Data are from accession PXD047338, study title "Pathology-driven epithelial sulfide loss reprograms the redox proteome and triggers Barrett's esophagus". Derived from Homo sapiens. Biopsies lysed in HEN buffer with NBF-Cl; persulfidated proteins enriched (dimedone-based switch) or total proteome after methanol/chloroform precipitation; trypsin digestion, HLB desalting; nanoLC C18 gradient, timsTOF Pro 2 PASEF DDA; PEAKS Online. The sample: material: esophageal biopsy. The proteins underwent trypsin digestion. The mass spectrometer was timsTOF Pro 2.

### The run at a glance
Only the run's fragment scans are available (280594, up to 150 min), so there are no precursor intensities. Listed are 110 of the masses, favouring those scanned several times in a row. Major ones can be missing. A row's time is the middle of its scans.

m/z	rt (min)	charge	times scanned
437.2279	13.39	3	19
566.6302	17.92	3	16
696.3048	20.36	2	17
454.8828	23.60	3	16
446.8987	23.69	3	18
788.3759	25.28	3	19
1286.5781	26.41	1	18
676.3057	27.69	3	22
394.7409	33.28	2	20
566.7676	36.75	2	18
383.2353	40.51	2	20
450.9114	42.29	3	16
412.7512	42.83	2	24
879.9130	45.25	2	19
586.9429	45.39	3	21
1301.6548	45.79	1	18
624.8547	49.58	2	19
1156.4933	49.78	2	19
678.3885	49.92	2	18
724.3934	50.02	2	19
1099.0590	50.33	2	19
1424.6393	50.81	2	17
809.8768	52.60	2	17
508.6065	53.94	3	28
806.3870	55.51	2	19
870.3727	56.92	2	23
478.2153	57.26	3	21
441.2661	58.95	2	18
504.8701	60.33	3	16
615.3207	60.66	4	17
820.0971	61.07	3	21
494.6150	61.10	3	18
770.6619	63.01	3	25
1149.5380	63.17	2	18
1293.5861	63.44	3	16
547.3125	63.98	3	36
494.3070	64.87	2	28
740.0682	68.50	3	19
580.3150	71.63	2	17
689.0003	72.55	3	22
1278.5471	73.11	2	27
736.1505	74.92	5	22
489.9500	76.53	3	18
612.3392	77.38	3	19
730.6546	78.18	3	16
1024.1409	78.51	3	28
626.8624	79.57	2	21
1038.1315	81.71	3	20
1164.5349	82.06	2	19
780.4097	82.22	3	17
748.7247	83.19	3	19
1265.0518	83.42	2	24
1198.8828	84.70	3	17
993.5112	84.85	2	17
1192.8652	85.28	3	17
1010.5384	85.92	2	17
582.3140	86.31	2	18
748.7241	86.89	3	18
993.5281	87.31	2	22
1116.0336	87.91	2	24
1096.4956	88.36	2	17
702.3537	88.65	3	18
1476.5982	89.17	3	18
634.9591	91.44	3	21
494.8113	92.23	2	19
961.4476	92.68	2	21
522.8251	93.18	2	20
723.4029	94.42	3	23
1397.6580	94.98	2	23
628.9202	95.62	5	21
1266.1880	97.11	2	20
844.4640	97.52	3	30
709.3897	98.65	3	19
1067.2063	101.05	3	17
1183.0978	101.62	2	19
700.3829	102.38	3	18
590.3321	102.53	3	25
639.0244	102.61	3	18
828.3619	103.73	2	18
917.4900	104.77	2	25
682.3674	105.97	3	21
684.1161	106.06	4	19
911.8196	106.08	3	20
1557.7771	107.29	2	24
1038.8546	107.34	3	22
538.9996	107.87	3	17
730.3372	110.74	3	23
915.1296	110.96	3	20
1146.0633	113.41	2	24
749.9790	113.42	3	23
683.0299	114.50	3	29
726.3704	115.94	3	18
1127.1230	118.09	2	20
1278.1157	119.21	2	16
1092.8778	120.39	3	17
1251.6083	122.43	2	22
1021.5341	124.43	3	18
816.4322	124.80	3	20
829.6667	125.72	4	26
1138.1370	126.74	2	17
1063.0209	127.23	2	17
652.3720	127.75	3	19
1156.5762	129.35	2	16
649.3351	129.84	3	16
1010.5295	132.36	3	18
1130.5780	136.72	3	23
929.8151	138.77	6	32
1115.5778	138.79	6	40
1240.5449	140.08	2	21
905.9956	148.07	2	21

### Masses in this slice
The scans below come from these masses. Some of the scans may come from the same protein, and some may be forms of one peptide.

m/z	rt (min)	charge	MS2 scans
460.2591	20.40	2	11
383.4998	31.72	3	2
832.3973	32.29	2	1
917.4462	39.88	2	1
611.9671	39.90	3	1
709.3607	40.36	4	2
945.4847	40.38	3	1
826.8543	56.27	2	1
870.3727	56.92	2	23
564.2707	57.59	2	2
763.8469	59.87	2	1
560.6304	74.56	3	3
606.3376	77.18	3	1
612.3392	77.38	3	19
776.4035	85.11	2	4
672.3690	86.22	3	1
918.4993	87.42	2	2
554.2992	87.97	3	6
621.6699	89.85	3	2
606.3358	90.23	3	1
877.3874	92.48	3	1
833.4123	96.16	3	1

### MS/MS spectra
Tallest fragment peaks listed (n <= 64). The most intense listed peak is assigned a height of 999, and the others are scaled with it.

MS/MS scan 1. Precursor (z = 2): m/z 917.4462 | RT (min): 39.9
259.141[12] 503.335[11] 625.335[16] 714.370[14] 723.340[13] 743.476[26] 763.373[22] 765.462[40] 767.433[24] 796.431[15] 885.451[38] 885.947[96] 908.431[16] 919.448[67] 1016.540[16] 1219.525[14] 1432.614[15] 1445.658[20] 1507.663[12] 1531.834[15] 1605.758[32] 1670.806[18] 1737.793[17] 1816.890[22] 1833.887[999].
Best match: VENEDM[+15.9949]NKDQILLEK
Chance of being right: 0.60
Alternatives: nothing close
Identified fragments: y6 = 743.476 | y13 = 1605.758 | b12 = 1445.658 | b12++ = 723.340 | prec-CH4SO++ = 885.451 | prec-H2O++ = 908.431 | prec = 1833.887

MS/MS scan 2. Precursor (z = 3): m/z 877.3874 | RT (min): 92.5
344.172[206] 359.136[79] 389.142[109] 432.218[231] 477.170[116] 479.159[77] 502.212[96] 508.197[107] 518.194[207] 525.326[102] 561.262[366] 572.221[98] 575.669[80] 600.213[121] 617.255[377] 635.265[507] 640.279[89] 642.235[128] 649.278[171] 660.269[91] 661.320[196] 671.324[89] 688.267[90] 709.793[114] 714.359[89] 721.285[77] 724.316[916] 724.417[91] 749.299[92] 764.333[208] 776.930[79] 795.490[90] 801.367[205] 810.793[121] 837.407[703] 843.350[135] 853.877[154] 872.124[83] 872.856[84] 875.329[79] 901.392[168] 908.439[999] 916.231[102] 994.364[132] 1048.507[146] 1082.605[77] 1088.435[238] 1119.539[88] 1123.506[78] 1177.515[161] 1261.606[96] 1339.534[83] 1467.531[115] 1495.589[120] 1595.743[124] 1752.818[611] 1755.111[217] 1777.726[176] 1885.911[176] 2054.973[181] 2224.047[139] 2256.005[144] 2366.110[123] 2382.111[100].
Best match: SEDFGVNEDLADSDAR[+0.9840]ALYEAGER
Chance of being right: 0.40
Alternatives: nothing close
Identified fragments: y4 = 432.218 | y5 = 561.262 | y6 = 724.316 | y7 = 837.407 | y8 = 908.439 | y16 = 1752.818 | b6 = 635.265 | b7 = 749.299 | b11 = 1177.515 | y9-NH3 = 1048.507 | y10-NH3 = 1119.539 | b5-H2O = 518.194 | b6-H2O = 617.255 | b10-H2O = 1088.435

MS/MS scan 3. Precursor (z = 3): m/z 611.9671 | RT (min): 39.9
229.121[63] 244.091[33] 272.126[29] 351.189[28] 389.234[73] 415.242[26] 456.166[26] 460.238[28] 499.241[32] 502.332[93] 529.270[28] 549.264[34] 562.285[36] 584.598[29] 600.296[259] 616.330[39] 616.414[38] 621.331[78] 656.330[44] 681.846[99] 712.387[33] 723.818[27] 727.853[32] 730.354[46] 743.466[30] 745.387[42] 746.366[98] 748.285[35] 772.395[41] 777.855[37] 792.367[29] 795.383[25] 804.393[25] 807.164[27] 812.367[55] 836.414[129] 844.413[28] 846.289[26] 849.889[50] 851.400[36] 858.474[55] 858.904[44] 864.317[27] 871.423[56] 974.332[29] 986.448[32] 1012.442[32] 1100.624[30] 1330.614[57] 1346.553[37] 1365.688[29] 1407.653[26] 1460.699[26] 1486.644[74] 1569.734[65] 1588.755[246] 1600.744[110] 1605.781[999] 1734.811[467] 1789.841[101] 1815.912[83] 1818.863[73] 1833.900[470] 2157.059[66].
Best match: VENEDM[+15.9949]NKDQILLEK
Chance of being right: 0.99
Alternatives: nothing close
Identified fragments: y3 = 389.234 | y4 = 502.332 | y6 = 743.466 | y7 = 858.474 | y9 = 1100.624 | y11++ = 681.846 | y12++ = 746.366 | y13 = 1605.781 | y14 = 1734.811 | b2 = 229.121 | y13-NH3 = 1588.755 | y14-H2O++ = 858.904 | int. EN = 244.091

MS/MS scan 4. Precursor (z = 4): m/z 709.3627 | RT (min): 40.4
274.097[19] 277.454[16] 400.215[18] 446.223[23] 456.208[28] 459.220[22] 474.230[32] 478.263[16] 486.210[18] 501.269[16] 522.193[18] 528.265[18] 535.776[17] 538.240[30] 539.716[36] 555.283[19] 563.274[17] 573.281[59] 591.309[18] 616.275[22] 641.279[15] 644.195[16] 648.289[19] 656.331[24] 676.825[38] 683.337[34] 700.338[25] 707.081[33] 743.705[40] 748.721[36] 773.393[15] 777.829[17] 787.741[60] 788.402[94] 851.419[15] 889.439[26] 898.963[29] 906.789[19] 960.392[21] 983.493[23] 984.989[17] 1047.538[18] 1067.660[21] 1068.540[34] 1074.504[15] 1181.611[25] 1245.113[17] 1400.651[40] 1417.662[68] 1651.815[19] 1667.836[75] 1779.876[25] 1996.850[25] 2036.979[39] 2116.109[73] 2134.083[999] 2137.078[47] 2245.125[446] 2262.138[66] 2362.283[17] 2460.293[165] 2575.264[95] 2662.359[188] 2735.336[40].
Best match: TASDVVQPAAVQAQGQVNDENRRPQR
Chance of being right: 0.90
Alternatives: nothing close
Identified fragments: y7++ = 478.263 | y8++ = 535.776 | y14 = 1667.836 | y17++ = 983.493 | y19 = 2134.083 | y20 = 2262.138 | y21+++ = 787.741 | y22 = 2460.293 | y23 = 2575.264 | y24 = 2662.359 | b6 = 573.281 | y15-H2O++ = 889.439 | y19-H2O = 2116.109 | y20-NH3 = 2245.125 | b5-H2O = 456.208 | b6-H2O = 555.283 | b7-H2O = 683.337 | b9-H2O = 851.419

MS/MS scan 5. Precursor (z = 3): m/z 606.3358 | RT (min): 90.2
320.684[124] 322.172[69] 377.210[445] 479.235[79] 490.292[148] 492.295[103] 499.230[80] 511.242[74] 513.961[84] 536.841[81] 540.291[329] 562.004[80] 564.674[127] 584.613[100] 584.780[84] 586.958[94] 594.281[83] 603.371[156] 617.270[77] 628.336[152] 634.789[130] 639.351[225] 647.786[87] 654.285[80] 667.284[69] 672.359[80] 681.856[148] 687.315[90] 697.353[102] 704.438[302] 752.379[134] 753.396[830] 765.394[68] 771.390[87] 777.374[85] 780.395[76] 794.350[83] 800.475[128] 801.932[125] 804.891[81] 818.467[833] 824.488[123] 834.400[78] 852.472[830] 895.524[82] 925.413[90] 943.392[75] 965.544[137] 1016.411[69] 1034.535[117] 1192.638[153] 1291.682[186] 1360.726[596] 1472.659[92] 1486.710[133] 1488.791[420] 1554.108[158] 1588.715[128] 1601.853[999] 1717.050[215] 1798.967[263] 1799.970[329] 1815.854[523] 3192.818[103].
Best match: RKGT[-18.0106]DVNVFNTILTTR
Chance of being right: 0.45
Alternatives: RKGTD[-18.0106]VNVFNTILTTR (confidence 0.40)
Identified fragments, assuming the first: y3 = 377.210 | y4 = 490.292 | y5 = 603.371 | y6 = 704.438 | y7 = 818.467 | y8 = 965.544 | b5 = 540.291 | b6 = 639.351 | b7 = 753.396 | b8 = 852.472 | y7-H2O = 800.475

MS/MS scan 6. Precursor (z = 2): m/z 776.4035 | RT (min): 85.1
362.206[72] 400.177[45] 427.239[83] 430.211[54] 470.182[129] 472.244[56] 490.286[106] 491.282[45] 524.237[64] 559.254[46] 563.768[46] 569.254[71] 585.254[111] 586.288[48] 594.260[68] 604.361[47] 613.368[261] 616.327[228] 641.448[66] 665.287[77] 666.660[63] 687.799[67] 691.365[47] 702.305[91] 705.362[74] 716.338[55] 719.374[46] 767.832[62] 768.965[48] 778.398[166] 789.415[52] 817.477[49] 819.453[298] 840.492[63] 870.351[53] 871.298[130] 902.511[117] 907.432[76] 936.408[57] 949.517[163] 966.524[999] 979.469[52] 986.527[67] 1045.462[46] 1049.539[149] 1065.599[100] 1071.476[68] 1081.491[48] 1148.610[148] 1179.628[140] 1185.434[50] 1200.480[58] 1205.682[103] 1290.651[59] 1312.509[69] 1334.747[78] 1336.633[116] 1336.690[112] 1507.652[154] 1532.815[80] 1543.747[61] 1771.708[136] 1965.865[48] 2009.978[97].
Best match: GTDVNVFN[+0.9840]TILTTR
Chance of being right: 0.30
Alternatives: nothing close
Identified fragments: y7 = 819.453 | y8 = 966.524 | y9 = 1065.599 | y10 = 1179.628 | b6 = 586.288 | y8-NH3 = 949.517 | b5-NH3 = 470.182 | b6-NH3 = 569.254 | b7-NH3 = 716.338

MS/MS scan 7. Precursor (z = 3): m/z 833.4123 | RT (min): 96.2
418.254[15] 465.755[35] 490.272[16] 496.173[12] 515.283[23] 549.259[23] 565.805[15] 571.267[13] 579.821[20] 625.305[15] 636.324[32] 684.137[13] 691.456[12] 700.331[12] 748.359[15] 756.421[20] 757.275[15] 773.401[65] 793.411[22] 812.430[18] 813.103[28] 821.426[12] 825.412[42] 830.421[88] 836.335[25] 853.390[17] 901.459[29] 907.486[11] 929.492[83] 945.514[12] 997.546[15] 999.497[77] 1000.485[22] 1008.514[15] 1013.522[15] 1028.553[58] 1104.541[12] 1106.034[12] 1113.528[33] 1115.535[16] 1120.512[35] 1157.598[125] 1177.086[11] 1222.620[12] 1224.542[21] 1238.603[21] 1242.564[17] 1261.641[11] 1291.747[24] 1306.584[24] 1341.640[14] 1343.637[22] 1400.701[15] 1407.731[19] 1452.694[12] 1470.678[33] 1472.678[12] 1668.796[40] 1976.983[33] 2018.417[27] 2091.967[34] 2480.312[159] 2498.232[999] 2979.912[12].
Best match: GRLYPWGVVEVENPEHNDFLK
Chance of being right: 0.99
Alternatives: nothing close
Identified fragments: y5 = 636.324 | y8 = 999.497 | y9 = 1113.528 | y10 = 1242.564 | y11 = 1341.640 | y12 = 1470.678 | y14 = 1668.796 | b4 = 490.272 | b6 = 773.401 | b7 = 830.421 | b8 = 929.492 | b9 = 1028.553 | b10 = 1157.598 | b17 = 1976.983 | b18 = 2091.967 | y10-H2O = 1224.542 | y12-H2O = 1452.694 | b7-H2O = 812.430 | prec = 2498.232 | int. EHND = 496.173

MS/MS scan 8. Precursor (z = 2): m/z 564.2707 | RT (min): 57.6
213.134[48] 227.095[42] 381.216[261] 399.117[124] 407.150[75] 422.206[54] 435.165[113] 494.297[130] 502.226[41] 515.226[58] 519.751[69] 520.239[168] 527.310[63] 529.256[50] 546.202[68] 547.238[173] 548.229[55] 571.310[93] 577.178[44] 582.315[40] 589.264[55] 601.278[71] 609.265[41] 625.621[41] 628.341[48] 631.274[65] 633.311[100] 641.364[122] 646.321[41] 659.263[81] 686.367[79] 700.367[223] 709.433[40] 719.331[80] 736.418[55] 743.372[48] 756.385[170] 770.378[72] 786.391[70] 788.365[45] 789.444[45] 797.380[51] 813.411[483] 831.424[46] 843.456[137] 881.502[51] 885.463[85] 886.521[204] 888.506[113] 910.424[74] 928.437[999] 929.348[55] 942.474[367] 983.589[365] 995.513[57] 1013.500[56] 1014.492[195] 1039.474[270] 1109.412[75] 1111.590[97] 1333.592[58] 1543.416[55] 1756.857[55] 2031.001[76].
Best match: AQDGDFIFSK
Chance of being right: 0.99
Alternatives: nothing close
Identified fragments: y3 = 381.216 | y4 = 494.297 | y5 = 641.364 | y6 = 756.385 | y7 = 813.411 | y8 = 928.437 | y8-H2O = 910.424 | y9-NH3 = 1039.474 | y9-H2O++ = 519.751 | y9-NH3++ = 520.239

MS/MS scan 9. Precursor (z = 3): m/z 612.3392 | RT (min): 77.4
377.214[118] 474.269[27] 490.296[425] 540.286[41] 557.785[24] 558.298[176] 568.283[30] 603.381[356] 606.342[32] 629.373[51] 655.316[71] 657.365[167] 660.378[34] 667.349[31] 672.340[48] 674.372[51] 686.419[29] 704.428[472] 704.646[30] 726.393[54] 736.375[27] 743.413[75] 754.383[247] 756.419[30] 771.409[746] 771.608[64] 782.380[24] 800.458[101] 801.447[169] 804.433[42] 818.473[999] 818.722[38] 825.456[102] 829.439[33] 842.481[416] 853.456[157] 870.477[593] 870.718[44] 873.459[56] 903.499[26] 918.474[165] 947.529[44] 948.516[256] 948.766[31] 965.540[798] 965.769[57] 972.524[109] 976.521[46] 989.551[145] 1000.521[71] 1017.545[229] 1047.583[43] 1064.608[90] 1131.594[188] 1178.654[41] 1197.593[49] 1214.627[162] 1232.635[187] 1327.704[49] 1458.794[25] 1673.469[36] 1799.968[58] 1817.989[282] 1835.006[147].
Best match: RKGTDVNVFNTILTTR
Chance of being right: 0.99
Alternatives: nothing close
Identified fragments: y3 = 377.214 | y4 = 490.296 | y5 = 603.381 | y6 = 704.428 | y7 = 818.473 | y8 = 965.540 | y9 = 1064.608 | y10 = 1178.654 | b5 = 558.298 | b6 = 657.365 | b7 = 771.409 | b8 = 870.477 | b9 = 1017.545 | b10 = 1131.594 | b11 = 1232.635 | b13 = 1458.794 | y6-H2O = 686.419 | y7-H2O = 800.458 | y7-NH3 = 801.447 | y8-H2O = 947.529 | y8-NH3 = 948.516 | y8-H2O++ = 474.269 | y9-NH3 = 1047.583 | b5-H2O = 540.286 | b7-NH3 = 754.383 | b8-NH3 = 853.456 | b9-NH3 = 1000.521 | b10-NH3++ = 557.785 | b11-H2O = 1214.627 | b12-H2O = 1327.704 | a6 = 629.373 | a7 = 743.413 | a8 = 842.481 | a9 = 989.551 | prec-H2O+++ = 606.342 | prec = 1835.006

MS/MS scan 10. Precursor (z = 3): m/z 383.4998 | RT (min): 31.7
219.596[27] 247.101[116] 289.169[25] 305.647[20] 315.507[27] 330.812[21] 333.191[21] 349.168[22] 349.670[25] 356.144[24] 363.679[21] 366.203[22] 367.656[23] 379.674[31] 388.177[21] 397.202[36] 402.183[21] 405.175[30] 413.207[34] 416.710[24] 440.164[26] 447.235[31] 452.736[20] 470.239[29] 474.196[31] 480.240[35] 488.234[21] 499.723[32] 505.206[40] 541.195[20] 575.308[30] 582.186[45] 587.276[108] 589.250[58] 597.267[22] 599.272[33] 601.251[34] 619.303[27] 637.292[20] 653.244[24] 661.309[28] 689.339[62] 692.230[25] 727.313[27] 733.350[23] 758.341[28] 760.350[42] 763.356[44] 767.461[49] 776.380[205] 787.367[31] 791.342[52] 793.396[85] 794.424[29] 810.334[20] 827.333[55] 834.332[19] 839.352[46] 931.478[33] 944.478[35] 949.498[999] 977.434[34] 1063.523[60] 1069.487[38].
Best match: no reliable match

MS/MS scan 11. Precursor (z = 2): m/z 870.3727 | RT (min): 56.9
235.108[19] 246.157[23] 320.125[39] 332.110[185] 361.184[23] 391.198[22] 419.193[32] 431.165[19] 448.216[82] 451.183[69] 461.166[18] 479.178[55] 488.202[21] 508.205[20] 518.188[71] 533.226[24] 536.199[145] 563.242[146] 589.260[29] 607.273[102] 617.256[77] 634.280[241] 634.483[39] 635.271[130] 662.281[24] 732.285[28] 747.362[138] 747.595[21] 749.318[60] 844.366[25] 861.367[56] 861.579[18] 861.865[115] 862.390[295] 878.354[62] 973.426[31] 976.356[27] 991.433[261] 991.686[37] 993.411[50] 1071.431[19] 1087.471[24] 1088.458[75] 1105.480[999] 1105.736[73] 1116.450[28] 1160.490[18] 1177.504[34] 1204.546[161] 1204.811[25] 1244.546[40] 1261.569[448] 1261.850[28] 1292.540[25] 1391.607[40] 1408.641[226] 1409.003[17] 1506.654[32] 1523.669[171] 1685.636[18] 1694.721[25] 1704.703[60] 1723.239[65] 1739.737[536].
Best match: SEDFGVNEDLADSDAR
Chance of being right: 0.99
Alternatives: nothing close
Identified fragments: y2 = 246.157 | y3 = 361.184 | y4 = 448.216 | y5 = 563.242 | y6 = 634.280 | y7 = 747.362 | y8 = 862.390 | y9 = 991.433 | y10 = 1105.480 | y11 = 1204.546 | y12 = 1261.569 | y13 = 1408.641 | y14 = 1523.669 | b3 = 332.110 | b4 = 479.178 | b5 = 536.199 | b6 = 635.271 | b7 = 749.318 | b8 = 878.354 | b11 = 1177.504 | b12 = 1292.540 | y9-H2O = 973.426 | y10-H2O = 1087.471 | y12-NH3 = 1244.546 | y13-NH3 = 1391.607 | b4-H2O = 461.166 | b5-H2O = 518.188 | b6-H2O = 617.256 | b7-NH3 = 732.285 | b9-NH3 = 976.356 | b10-H2O = 1088.458 | a4 = 451.183 | a5 = 508.205 | a6 = 607.273 | prec-H2O++ = 861.367 | prec-NH3++ = 861.865 | prec = 1739.737 | int. DFG = 320.125 | int. DFGV = 419.193

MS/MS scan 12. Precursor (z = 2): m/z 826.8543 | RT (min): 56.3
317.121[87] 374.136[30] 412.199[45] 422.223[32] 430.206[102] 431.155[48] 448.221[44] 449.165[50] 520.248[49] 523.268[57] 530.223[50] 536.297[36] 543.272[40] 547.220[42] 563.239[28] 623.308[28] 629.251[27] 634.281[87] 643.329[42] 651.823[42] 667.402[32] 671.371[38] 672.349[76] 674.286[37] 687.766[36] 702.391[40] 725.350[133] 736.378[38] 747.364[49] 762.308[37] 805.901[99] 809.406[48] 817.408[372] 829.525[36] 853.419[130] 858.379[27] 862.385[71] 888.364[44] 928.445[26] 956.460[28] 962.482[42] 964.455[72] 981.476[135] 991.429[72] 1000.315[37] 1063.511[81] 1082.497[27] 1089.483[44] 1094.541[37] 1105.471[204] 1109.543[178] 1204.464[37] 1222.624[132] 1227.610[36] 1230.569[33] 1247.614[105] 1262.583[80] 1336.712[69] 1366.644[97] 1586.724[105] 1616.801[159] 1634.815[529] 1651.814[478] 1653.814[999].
Relative to scan 11, the neutral mass is about 87.04 Da lighter. Shared peaks include that scan's y5, y6, y7, y8, y9 and y10. Shifted by that mass: that scan's b5 to 449.165 (b4 here).
Best match: EDFGVNEDLADSDAR
Chance of being right: 0.90
Alternatives: nothing close
Identified fragments: y5 = 563.239 | y6 = 634.281 | y7 = 747.364 | y8 = 862.385 | y9 = 991.429 | y10 = 1105.471 | b4 = 449.165 | y4-H2O = 430.206 | b3-H2O = 374.136 | b4-H2O = 431.155 | b5-H2O = 530.223

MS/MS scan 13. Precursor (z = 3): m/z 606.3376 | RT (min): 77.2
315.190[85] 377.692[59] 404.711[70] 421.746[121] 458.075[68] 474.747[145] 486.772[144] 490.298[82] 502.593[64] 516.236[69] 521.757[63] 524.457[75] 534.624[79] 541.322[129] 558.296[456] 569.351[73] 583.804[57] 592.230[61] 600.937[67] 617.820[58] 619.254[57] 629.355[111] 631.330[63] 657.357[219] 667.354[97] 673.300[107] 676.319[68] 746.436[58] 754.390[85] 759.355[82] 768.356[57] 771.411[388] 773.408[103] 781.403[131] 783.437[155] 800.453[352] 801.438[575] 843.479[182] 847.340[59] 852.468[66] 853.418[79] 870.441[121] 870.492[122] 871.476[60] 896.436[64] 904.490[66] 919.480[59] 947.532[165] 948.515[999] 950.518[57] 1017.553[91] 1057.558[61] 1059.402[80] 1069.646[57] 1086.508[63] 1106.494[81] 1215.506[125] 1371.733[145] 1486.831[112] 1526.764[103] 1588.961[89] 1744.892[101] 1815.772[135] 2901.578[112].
Best match: RKGTDVNVFNT[-18.0106]ILTTR
Chance of being right: 0.35
Alternatives: nothing close
Identified fragments: y4 = 490.298 | y7 = 800.453 | y8 = 947.532 | b5 = 558.296 | b6 = 657.357 | b7 = 771.411 | b8 = 870.492 | b9 = 1017.553 | y7-NH3 = 783.437 | b7-NH3 = 754.390 | b7-NH3++ = 377.692 | b8-H2O = 852.468

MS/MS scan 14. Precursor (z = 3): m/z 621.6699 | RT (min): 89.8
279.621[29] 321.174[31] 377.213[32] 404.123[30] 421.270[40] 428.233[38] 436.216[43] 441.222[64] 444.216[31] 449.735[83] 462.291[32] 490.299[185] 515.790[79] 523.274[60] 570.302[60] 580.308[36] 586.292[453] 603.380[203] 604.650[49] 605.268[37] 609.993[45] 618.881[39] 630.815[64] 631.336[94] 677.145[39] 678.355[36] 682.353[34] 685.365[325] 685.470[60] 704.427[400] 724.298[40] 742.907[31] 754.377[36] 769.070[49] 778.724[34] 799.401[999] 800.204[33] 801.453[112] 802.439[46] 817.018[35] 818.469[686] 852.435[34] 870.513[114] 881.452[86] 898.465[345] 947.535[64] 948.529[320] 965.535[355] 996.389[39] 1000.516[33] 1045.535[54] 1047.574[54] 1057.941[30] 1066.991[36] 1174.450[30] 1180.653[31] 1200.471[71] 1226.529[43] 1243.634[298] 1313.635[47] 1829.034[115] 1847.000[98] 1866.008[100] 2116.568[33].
Compared with scan 9, this peptide measures about 27.99 Da heavier. Recurring here: that scan's y3, y4, y5, y6, y7 and y8. Shifted by that mass: scan 9's b5 to 586.292, b6 to 685.365, b7 to 799.401, b8 to 898.465, b9 to 1045.535.
Best match: RK[+27.9949]GTDVNVFNTILTTR
Chance of being right: 0.75
Alternatives: [+27.9949]-RKGTDVNVFNTILTTR (confidence 0.10)
Identified fragments, assuming the first: y3 = 377.213 | y4 = 490.299 | y5 = 603.380 | y6 = 704.427 | y7 = 818.469 | y8 = 965.535 | b5 = 586.292 | b6 = 685.365 | b7 = 799.401 | b8 = 898.465 | b8++ = 449.735 | b9 = 1045.535 | b9++ = 523.274 | b11++ = 630.815 | y7-NH3 = 801.453 | y8-H2O = 947.535 | y9-NH3 = 1047.574 | b8-NH3 = 881.452 | b8-NH3++ = 441.222 | b12-H2O++ = 678.355

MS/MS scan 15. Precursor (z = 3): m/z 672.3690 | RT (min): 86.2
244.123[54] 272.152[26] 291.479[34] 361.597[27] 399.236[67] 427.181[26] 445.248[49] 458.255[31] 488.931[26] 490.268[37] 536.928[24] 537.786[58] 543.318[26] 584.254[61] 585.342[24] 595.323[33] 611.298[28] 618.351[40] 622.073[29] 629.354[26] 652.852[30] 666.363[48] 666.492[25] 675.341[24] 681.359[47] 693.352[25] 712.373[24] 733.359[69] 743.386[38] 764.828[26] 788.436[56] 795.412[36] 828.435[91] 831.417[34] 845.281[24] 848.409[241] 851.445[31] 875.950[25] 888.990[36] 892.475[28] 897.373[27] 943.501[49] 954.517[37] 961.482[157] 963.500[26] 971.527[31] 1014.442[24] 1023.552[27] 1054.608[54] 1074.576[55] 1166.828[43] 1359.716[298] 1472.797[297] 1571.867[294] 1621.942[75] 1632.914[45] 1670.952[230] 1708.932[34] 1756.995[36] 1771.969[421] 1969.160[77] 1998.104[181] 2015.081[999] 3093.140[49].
Best match: DKTVVLGDLLIDDKDTVR
Chance of being right: 0.99
Alternatives: nothing close
Identified fragments: y4 = 490.268 | y5 = 618.351 | y7 = 848.409 | y8 = 961.482 | y9 = 1074.576 | y9++ = 537.786 | y12 = 1359.716 | y13 = 1472.797 | y14 = 1571.867 | y15 = 1670.952 | y16 = 1771.969 | b5 = 543.318 | b8 = 828.435 | b10 = 1054.608 | y8-H2O = 943.501 | prec-H2O+++ = 666.363

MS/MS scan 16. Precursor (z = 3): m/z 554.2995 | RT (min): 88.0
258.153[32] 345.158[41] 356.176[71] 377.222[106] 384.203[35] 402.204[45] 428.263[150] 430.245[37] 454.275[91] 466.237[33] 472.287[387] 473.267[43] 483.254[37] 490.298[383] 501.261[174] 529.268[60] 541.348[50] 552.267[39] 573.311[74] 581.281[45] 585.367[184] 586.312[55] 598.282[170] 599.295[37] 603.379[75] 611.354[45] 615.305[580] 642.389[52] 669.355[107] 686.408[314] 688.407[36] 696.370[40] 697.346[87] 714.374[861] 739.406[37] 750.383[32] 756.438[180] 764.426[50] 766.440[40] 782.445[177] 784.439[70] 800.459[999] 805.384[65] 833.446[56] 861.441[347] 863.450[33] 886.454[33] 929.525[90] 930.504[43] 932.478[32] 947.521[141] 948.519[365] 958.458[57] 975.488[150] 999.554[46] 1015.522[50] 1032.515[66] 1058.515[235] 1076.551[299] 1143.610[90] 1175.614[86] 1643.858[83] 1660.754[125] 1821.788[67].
Best match: KGTDVNVFNT[-18.0106]ILTTR
Chance of being right: 0.45
Alternatives: KGTDVNVFNTILTT[-18.0106]R (confidence 0.35); KGTDVNVFNTILT[-18.0106]TR (confidence 0.05)
Identified fragments, assuming the first: y4 = 490.298 | y5 = 603.379 | y6 = 686.408 | y7 = 800.459 | y8 = 947.521 | b4 = 402.204 | b5 = 501.261 | b6 = 615.305 | b7 = 714.374 | b8 = 861.441 | b9 = 975.488 | b10 = 1058.515 | b11++ = 586.312 | y2-H2O = 258.153 | y4-H2O = 472.287 | y4-NH3 = 473.267 | y5-H2O = 585.367 | y7-H2O = 782.445 | y8-H2O = 929.525 | y8-NH3 = 930.504 | y10-NH3 = 1143.610 | b5-H2O = 483.254 | b6-NH3 = 598.282 | b7-H2O = 696.370 | b7-NH3 = 697.346 | b9-NH3 = 958.458 | a8 = 833.446

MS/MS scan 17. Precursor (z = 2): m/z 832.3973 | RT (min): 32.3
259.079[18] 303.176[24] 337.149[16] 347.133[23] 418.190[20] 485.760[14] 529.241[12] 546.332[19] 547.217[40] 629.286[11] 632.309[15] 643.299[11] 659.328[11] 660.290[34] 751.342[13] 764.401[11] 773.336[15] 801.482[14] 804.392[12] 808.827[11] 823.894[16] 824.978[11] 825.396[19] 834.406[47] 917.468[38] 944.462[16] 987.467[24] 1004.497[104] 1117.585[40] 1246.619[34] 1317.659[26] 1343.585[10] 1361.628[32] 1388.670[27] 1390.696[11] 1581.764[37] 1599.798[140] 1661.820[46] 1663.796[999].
Best match: M[+15.9949]QAAEISLEEKDQR
Chance of being right: 0.99
Alternatives: nothing close
Identified fragments: y2 = 303.176 | y6 = 804.392 | y7 = 917.468 | y8 = 1004.497 | y9 = 1117.585 | y11 = 1317.659 | y11++ = 659.328 | b3 = 347.133 | b5 = 547.217 | b6 = 660.290 | b11 = 1246.619 | b12 = 1361.628 | y8-NH3 = 987.467 | b2-NH3 = 259.079 | a6 = 632.309 | prec-NH3++ = 823.894 | prec = 1663.796

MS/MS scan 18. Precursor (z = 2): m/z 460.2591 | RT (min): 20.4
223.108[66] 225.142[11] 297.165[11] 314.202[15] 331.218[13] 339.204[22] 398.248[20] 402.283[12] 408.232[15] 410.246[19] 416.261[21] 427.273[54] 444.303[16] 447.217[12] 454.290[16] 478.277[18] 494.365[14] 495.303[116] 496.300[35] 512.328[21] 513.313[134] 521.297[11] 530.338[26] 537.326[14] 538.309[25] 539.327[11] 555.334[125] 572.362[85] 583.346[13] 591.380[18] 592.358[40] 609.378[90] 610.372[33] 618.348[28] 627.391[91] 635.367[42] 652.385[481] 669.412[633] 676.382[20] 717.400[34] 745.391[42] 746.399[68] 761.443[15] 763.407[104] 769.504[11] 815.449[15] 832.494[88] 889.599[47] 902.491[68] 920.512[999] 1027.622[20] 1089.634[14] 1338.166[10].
Best match: SYPQLRR
Chance of being right: 0.99
Alternatives: nothing close
Identified fragments: y2 = 331.218 | y3 = 444.303 | y4 = 572.362 | y5 = 669.412 | b6 = 745.391 | y3-NH3 = 427.273 | y4-NH3 = 555.334 | y5-NH3 = 652.385 | y6-NH3 = 815.449 | y6-NH3++ = 408.232 | a2 = 223.108 | a6 = 717.400 | int. PQL = 339.204 | int. QLR = 398.248 | int. PQLR = 495.303

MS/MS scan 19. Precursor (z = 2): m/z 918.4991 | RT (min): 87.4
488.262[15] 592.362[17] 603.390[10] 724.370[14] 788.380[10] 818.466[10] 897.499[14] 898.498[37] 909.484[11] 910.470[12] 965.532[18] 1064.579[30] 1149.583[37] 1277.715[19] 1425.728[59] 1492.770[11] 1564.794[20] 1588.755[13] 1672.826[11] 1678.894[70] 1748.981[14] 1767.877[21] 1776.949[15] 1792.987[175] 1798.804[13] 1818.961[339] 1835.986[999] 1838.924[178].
Best match: RKGTDVNVFNTILTTR picked at isotope +1
Chance of being right: 0.25
Alternatives: R[+0.9840]KGTDVNVFNTILTTR (confidence 0.10)
Identified fragments, assuming the first: y7 = 818.466 | y8 = 965.532 | y11 = 1277.715 | y15 = 1678.894 | prec-NH3++ = 909.484

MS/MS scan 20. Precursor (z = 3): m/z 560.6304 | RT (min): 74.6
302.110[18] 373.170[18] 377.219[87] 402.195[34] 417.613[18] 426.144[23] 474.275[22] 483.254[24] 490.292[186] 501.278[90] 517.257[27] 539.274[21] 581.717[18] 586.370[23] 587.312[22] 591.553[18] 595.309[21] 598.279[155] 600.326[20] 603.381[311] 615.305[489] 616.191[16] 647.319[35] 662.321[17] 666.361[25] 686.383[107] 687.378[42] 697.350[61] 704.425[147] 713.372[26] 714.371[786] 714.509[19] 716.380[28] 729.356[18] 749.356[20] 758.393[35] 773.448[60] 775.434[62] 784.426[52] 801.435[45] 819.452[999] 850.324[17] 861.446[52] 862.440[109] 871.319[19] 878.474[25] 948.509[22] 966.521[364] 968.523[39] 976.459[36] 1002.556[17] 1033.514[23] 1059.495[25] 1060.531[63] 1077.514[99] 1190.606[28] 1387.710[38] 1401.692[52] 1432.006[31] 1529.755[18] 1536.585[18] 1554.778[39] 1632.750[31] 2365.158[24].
Compared with scan 9, the neutral mass is about 155.13 Da lighter. The peaks in common include that scan's y3, y4, y5 and y6. Shifted by that mass: scan 9's b10 to 976.459 (b9 here), b11 to 1077.514 (b10 here).
Best match: KGTDVNVFN[+0.9840]TILTTR
Chance of being right: 0.99
Alternatives: nothing close
Identified fragments: y3 = 377.219 | y4 = 490.292 | y5 = 603.381 | y6 = 704.425 | y7 = 819.452 | y8 = 966.521 | b4 = 402.195 | b6 = 615.305 | b7 = 714.371 | b8 = 861.446 | b9 = 976.459 | b10 = 1077.514 | b10++ = 539.274 | b11 = 1190.606 | y7-H2O = 801.435 | y8-H2O = 948.509 | b5-H2O = 483.254 | b6-NH3 = 598.279 | b7-NH3 = 697.350 | b10-H2O = 1059.495 | b13-NH3 = 1387.710 | a6 = 587.312 | a7 = 686.383 | int. GTDV = 373.170

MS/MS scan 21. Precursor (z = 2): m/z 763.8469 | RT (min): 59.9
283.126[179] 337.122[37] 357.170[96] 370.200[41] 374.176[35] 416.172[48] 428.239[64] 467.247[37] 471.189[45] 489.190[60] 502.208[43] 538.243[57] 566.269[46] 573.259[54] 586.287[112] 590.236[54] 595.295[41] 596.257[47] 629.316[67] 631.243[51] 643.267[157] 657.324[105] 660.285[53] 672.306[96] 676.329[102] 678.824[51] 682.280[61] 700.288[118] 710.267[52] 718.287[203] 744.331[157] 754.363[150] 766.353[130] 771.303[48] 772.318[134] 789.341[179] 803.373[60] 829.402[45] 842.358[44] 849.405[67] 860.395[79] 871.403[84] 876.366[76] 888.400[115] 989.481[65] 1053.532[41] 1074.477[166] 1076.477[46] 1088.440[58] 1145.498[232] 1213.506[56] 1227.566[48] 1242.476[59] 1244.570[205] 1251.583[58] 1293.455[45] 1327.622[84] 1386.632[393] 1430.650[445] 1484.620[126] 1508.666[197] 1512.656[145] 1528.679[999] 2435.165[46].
Best match: SGSAADTQAVADAVTY
Chance of being right: 0.99
Alternatives: nothing close
Identified fragments: y2 = 283.126 | b6 = 489.190 | b7 = 590.236 | b8 = 718.287 | b9 = 789.341 | b10 = 888.400 | b12 = 1074.477 | b13 = 1145.498 | b14 = 1244.570 | b8-H2O = 700.288 | int. ADTQ = 416.172

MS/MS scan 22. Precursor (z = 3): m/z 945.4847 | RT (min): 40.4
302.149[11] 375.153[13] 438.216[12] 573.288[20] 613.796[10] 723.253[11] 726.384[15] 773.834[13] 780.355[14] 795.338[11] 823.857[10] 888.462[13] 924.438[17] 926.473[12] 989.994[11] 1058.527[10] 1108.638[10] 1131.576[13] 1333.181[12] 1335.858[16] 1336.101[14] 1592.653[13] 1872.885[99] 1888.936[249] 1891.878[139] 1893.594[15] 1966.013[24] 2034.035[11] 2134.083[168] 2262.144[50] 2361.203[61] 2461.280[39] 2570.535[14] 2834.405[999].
The same neutral mass as scan 4, at another charge and at about the same time. The peaks in common include scan 4's b6, y19 and y20.
Best match: TASDVVQPAAVQAQGQVNDENRRPQR
Chance of being right: 0.60
Alternatives: nothing close
Identified fragments: y17 = 1966.013 | y19 = 2134.083 | y20 = 2262.144 | y20++ = 1131.576 | y21 = 2361.203 | b4 = 375.153 | b6 = 573.288

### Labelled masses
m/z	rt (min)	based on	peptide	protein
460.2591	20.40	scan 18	SYPQLRR	ANXA1
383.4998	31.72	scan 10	unlabelled	-
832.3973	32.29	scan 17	M[+15.9949]QAAEISLEEKDQR	MYZAP
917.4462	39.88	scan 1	VENEDM[+15.9949]NKDQILLEK (uncertain)	SEPTIN2, if the peptide is right
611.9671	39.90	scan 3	VENEDM[+15.9949]NKDQILLEK	SEPTIN2
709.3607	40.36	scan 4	TASDVVQPAAVQAQGQVNDENRRPQR	LSM14B
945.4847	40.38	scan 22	TASDVVQPAAVQAQGQVNDENRRPQR (uncertain)	LSM14B, if the peptide is right
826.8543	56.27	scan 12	EDFGVNEDLADSDAR	ANXA1
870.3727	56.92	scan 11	SEDFGVNEDLADSDAR	ANXA1
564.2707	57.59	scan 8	AQDGDFIFSK	PTGFRN
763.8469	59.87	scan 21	SGSAADTQAVADAVTY	PSMB6
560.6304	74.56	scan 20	KGTDVNVFN[+0.9840]TILTTR	ANXA1
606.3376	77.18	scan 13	RKGTDVNVFNT[-18.0106]ILTTR (only a guess)	ANXA1, if the peptide is right
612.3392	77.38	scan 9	RKGTDVNVFNTILTTR	ANXA1
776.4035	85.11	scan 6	GTDVNVFN[+0.9840]TILTTR (only a guess)	ANXA1, if the peptide is right
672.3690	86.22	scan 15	DKTVVLGDLLIDDKDTVR	NT5C
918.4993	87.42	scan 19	RKGTDVNVFNTILTTR picked at isotope +1 (only a guess)	ANXA1, if the peptide is right
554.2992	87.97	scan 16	KGTDVNVFNT[-18.0106]ILTTR (site uncertain)	ANXA1
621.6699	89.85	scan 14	RK[+27.9949]GTDVNVFNTILTTR (site uncertain)	ANXA1
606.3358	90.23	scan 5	RKGT[-18.0106]DVNVFNTILTTR (site uncertain)	ANXA1
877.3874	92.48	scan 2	SEDFGVNEDLADSDAR[+0.9840]ALYEAGER (only a guess)	ANXA1, if the peptide is right
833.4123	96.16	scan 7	GRLYPWGVVEVENPEHNDFLK	SEPTIN2

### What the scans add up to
- Scans 3 and 7: 2 peptides of Septin-2 (SEPTIN2, Q15019). These scans cover residues 255-275 and 311-325 of its 361 residues. Scan 1 may belong here too.
- Scans 5, 9, 11, 12, 14, 16, 18 and 20: 5 peptides of Annexin A1 (ANXA1, P04083). These scans cover residues 189-204 and 213-235 of its 346 residues. Scans 2, 6, 13 and 19 may belong here too.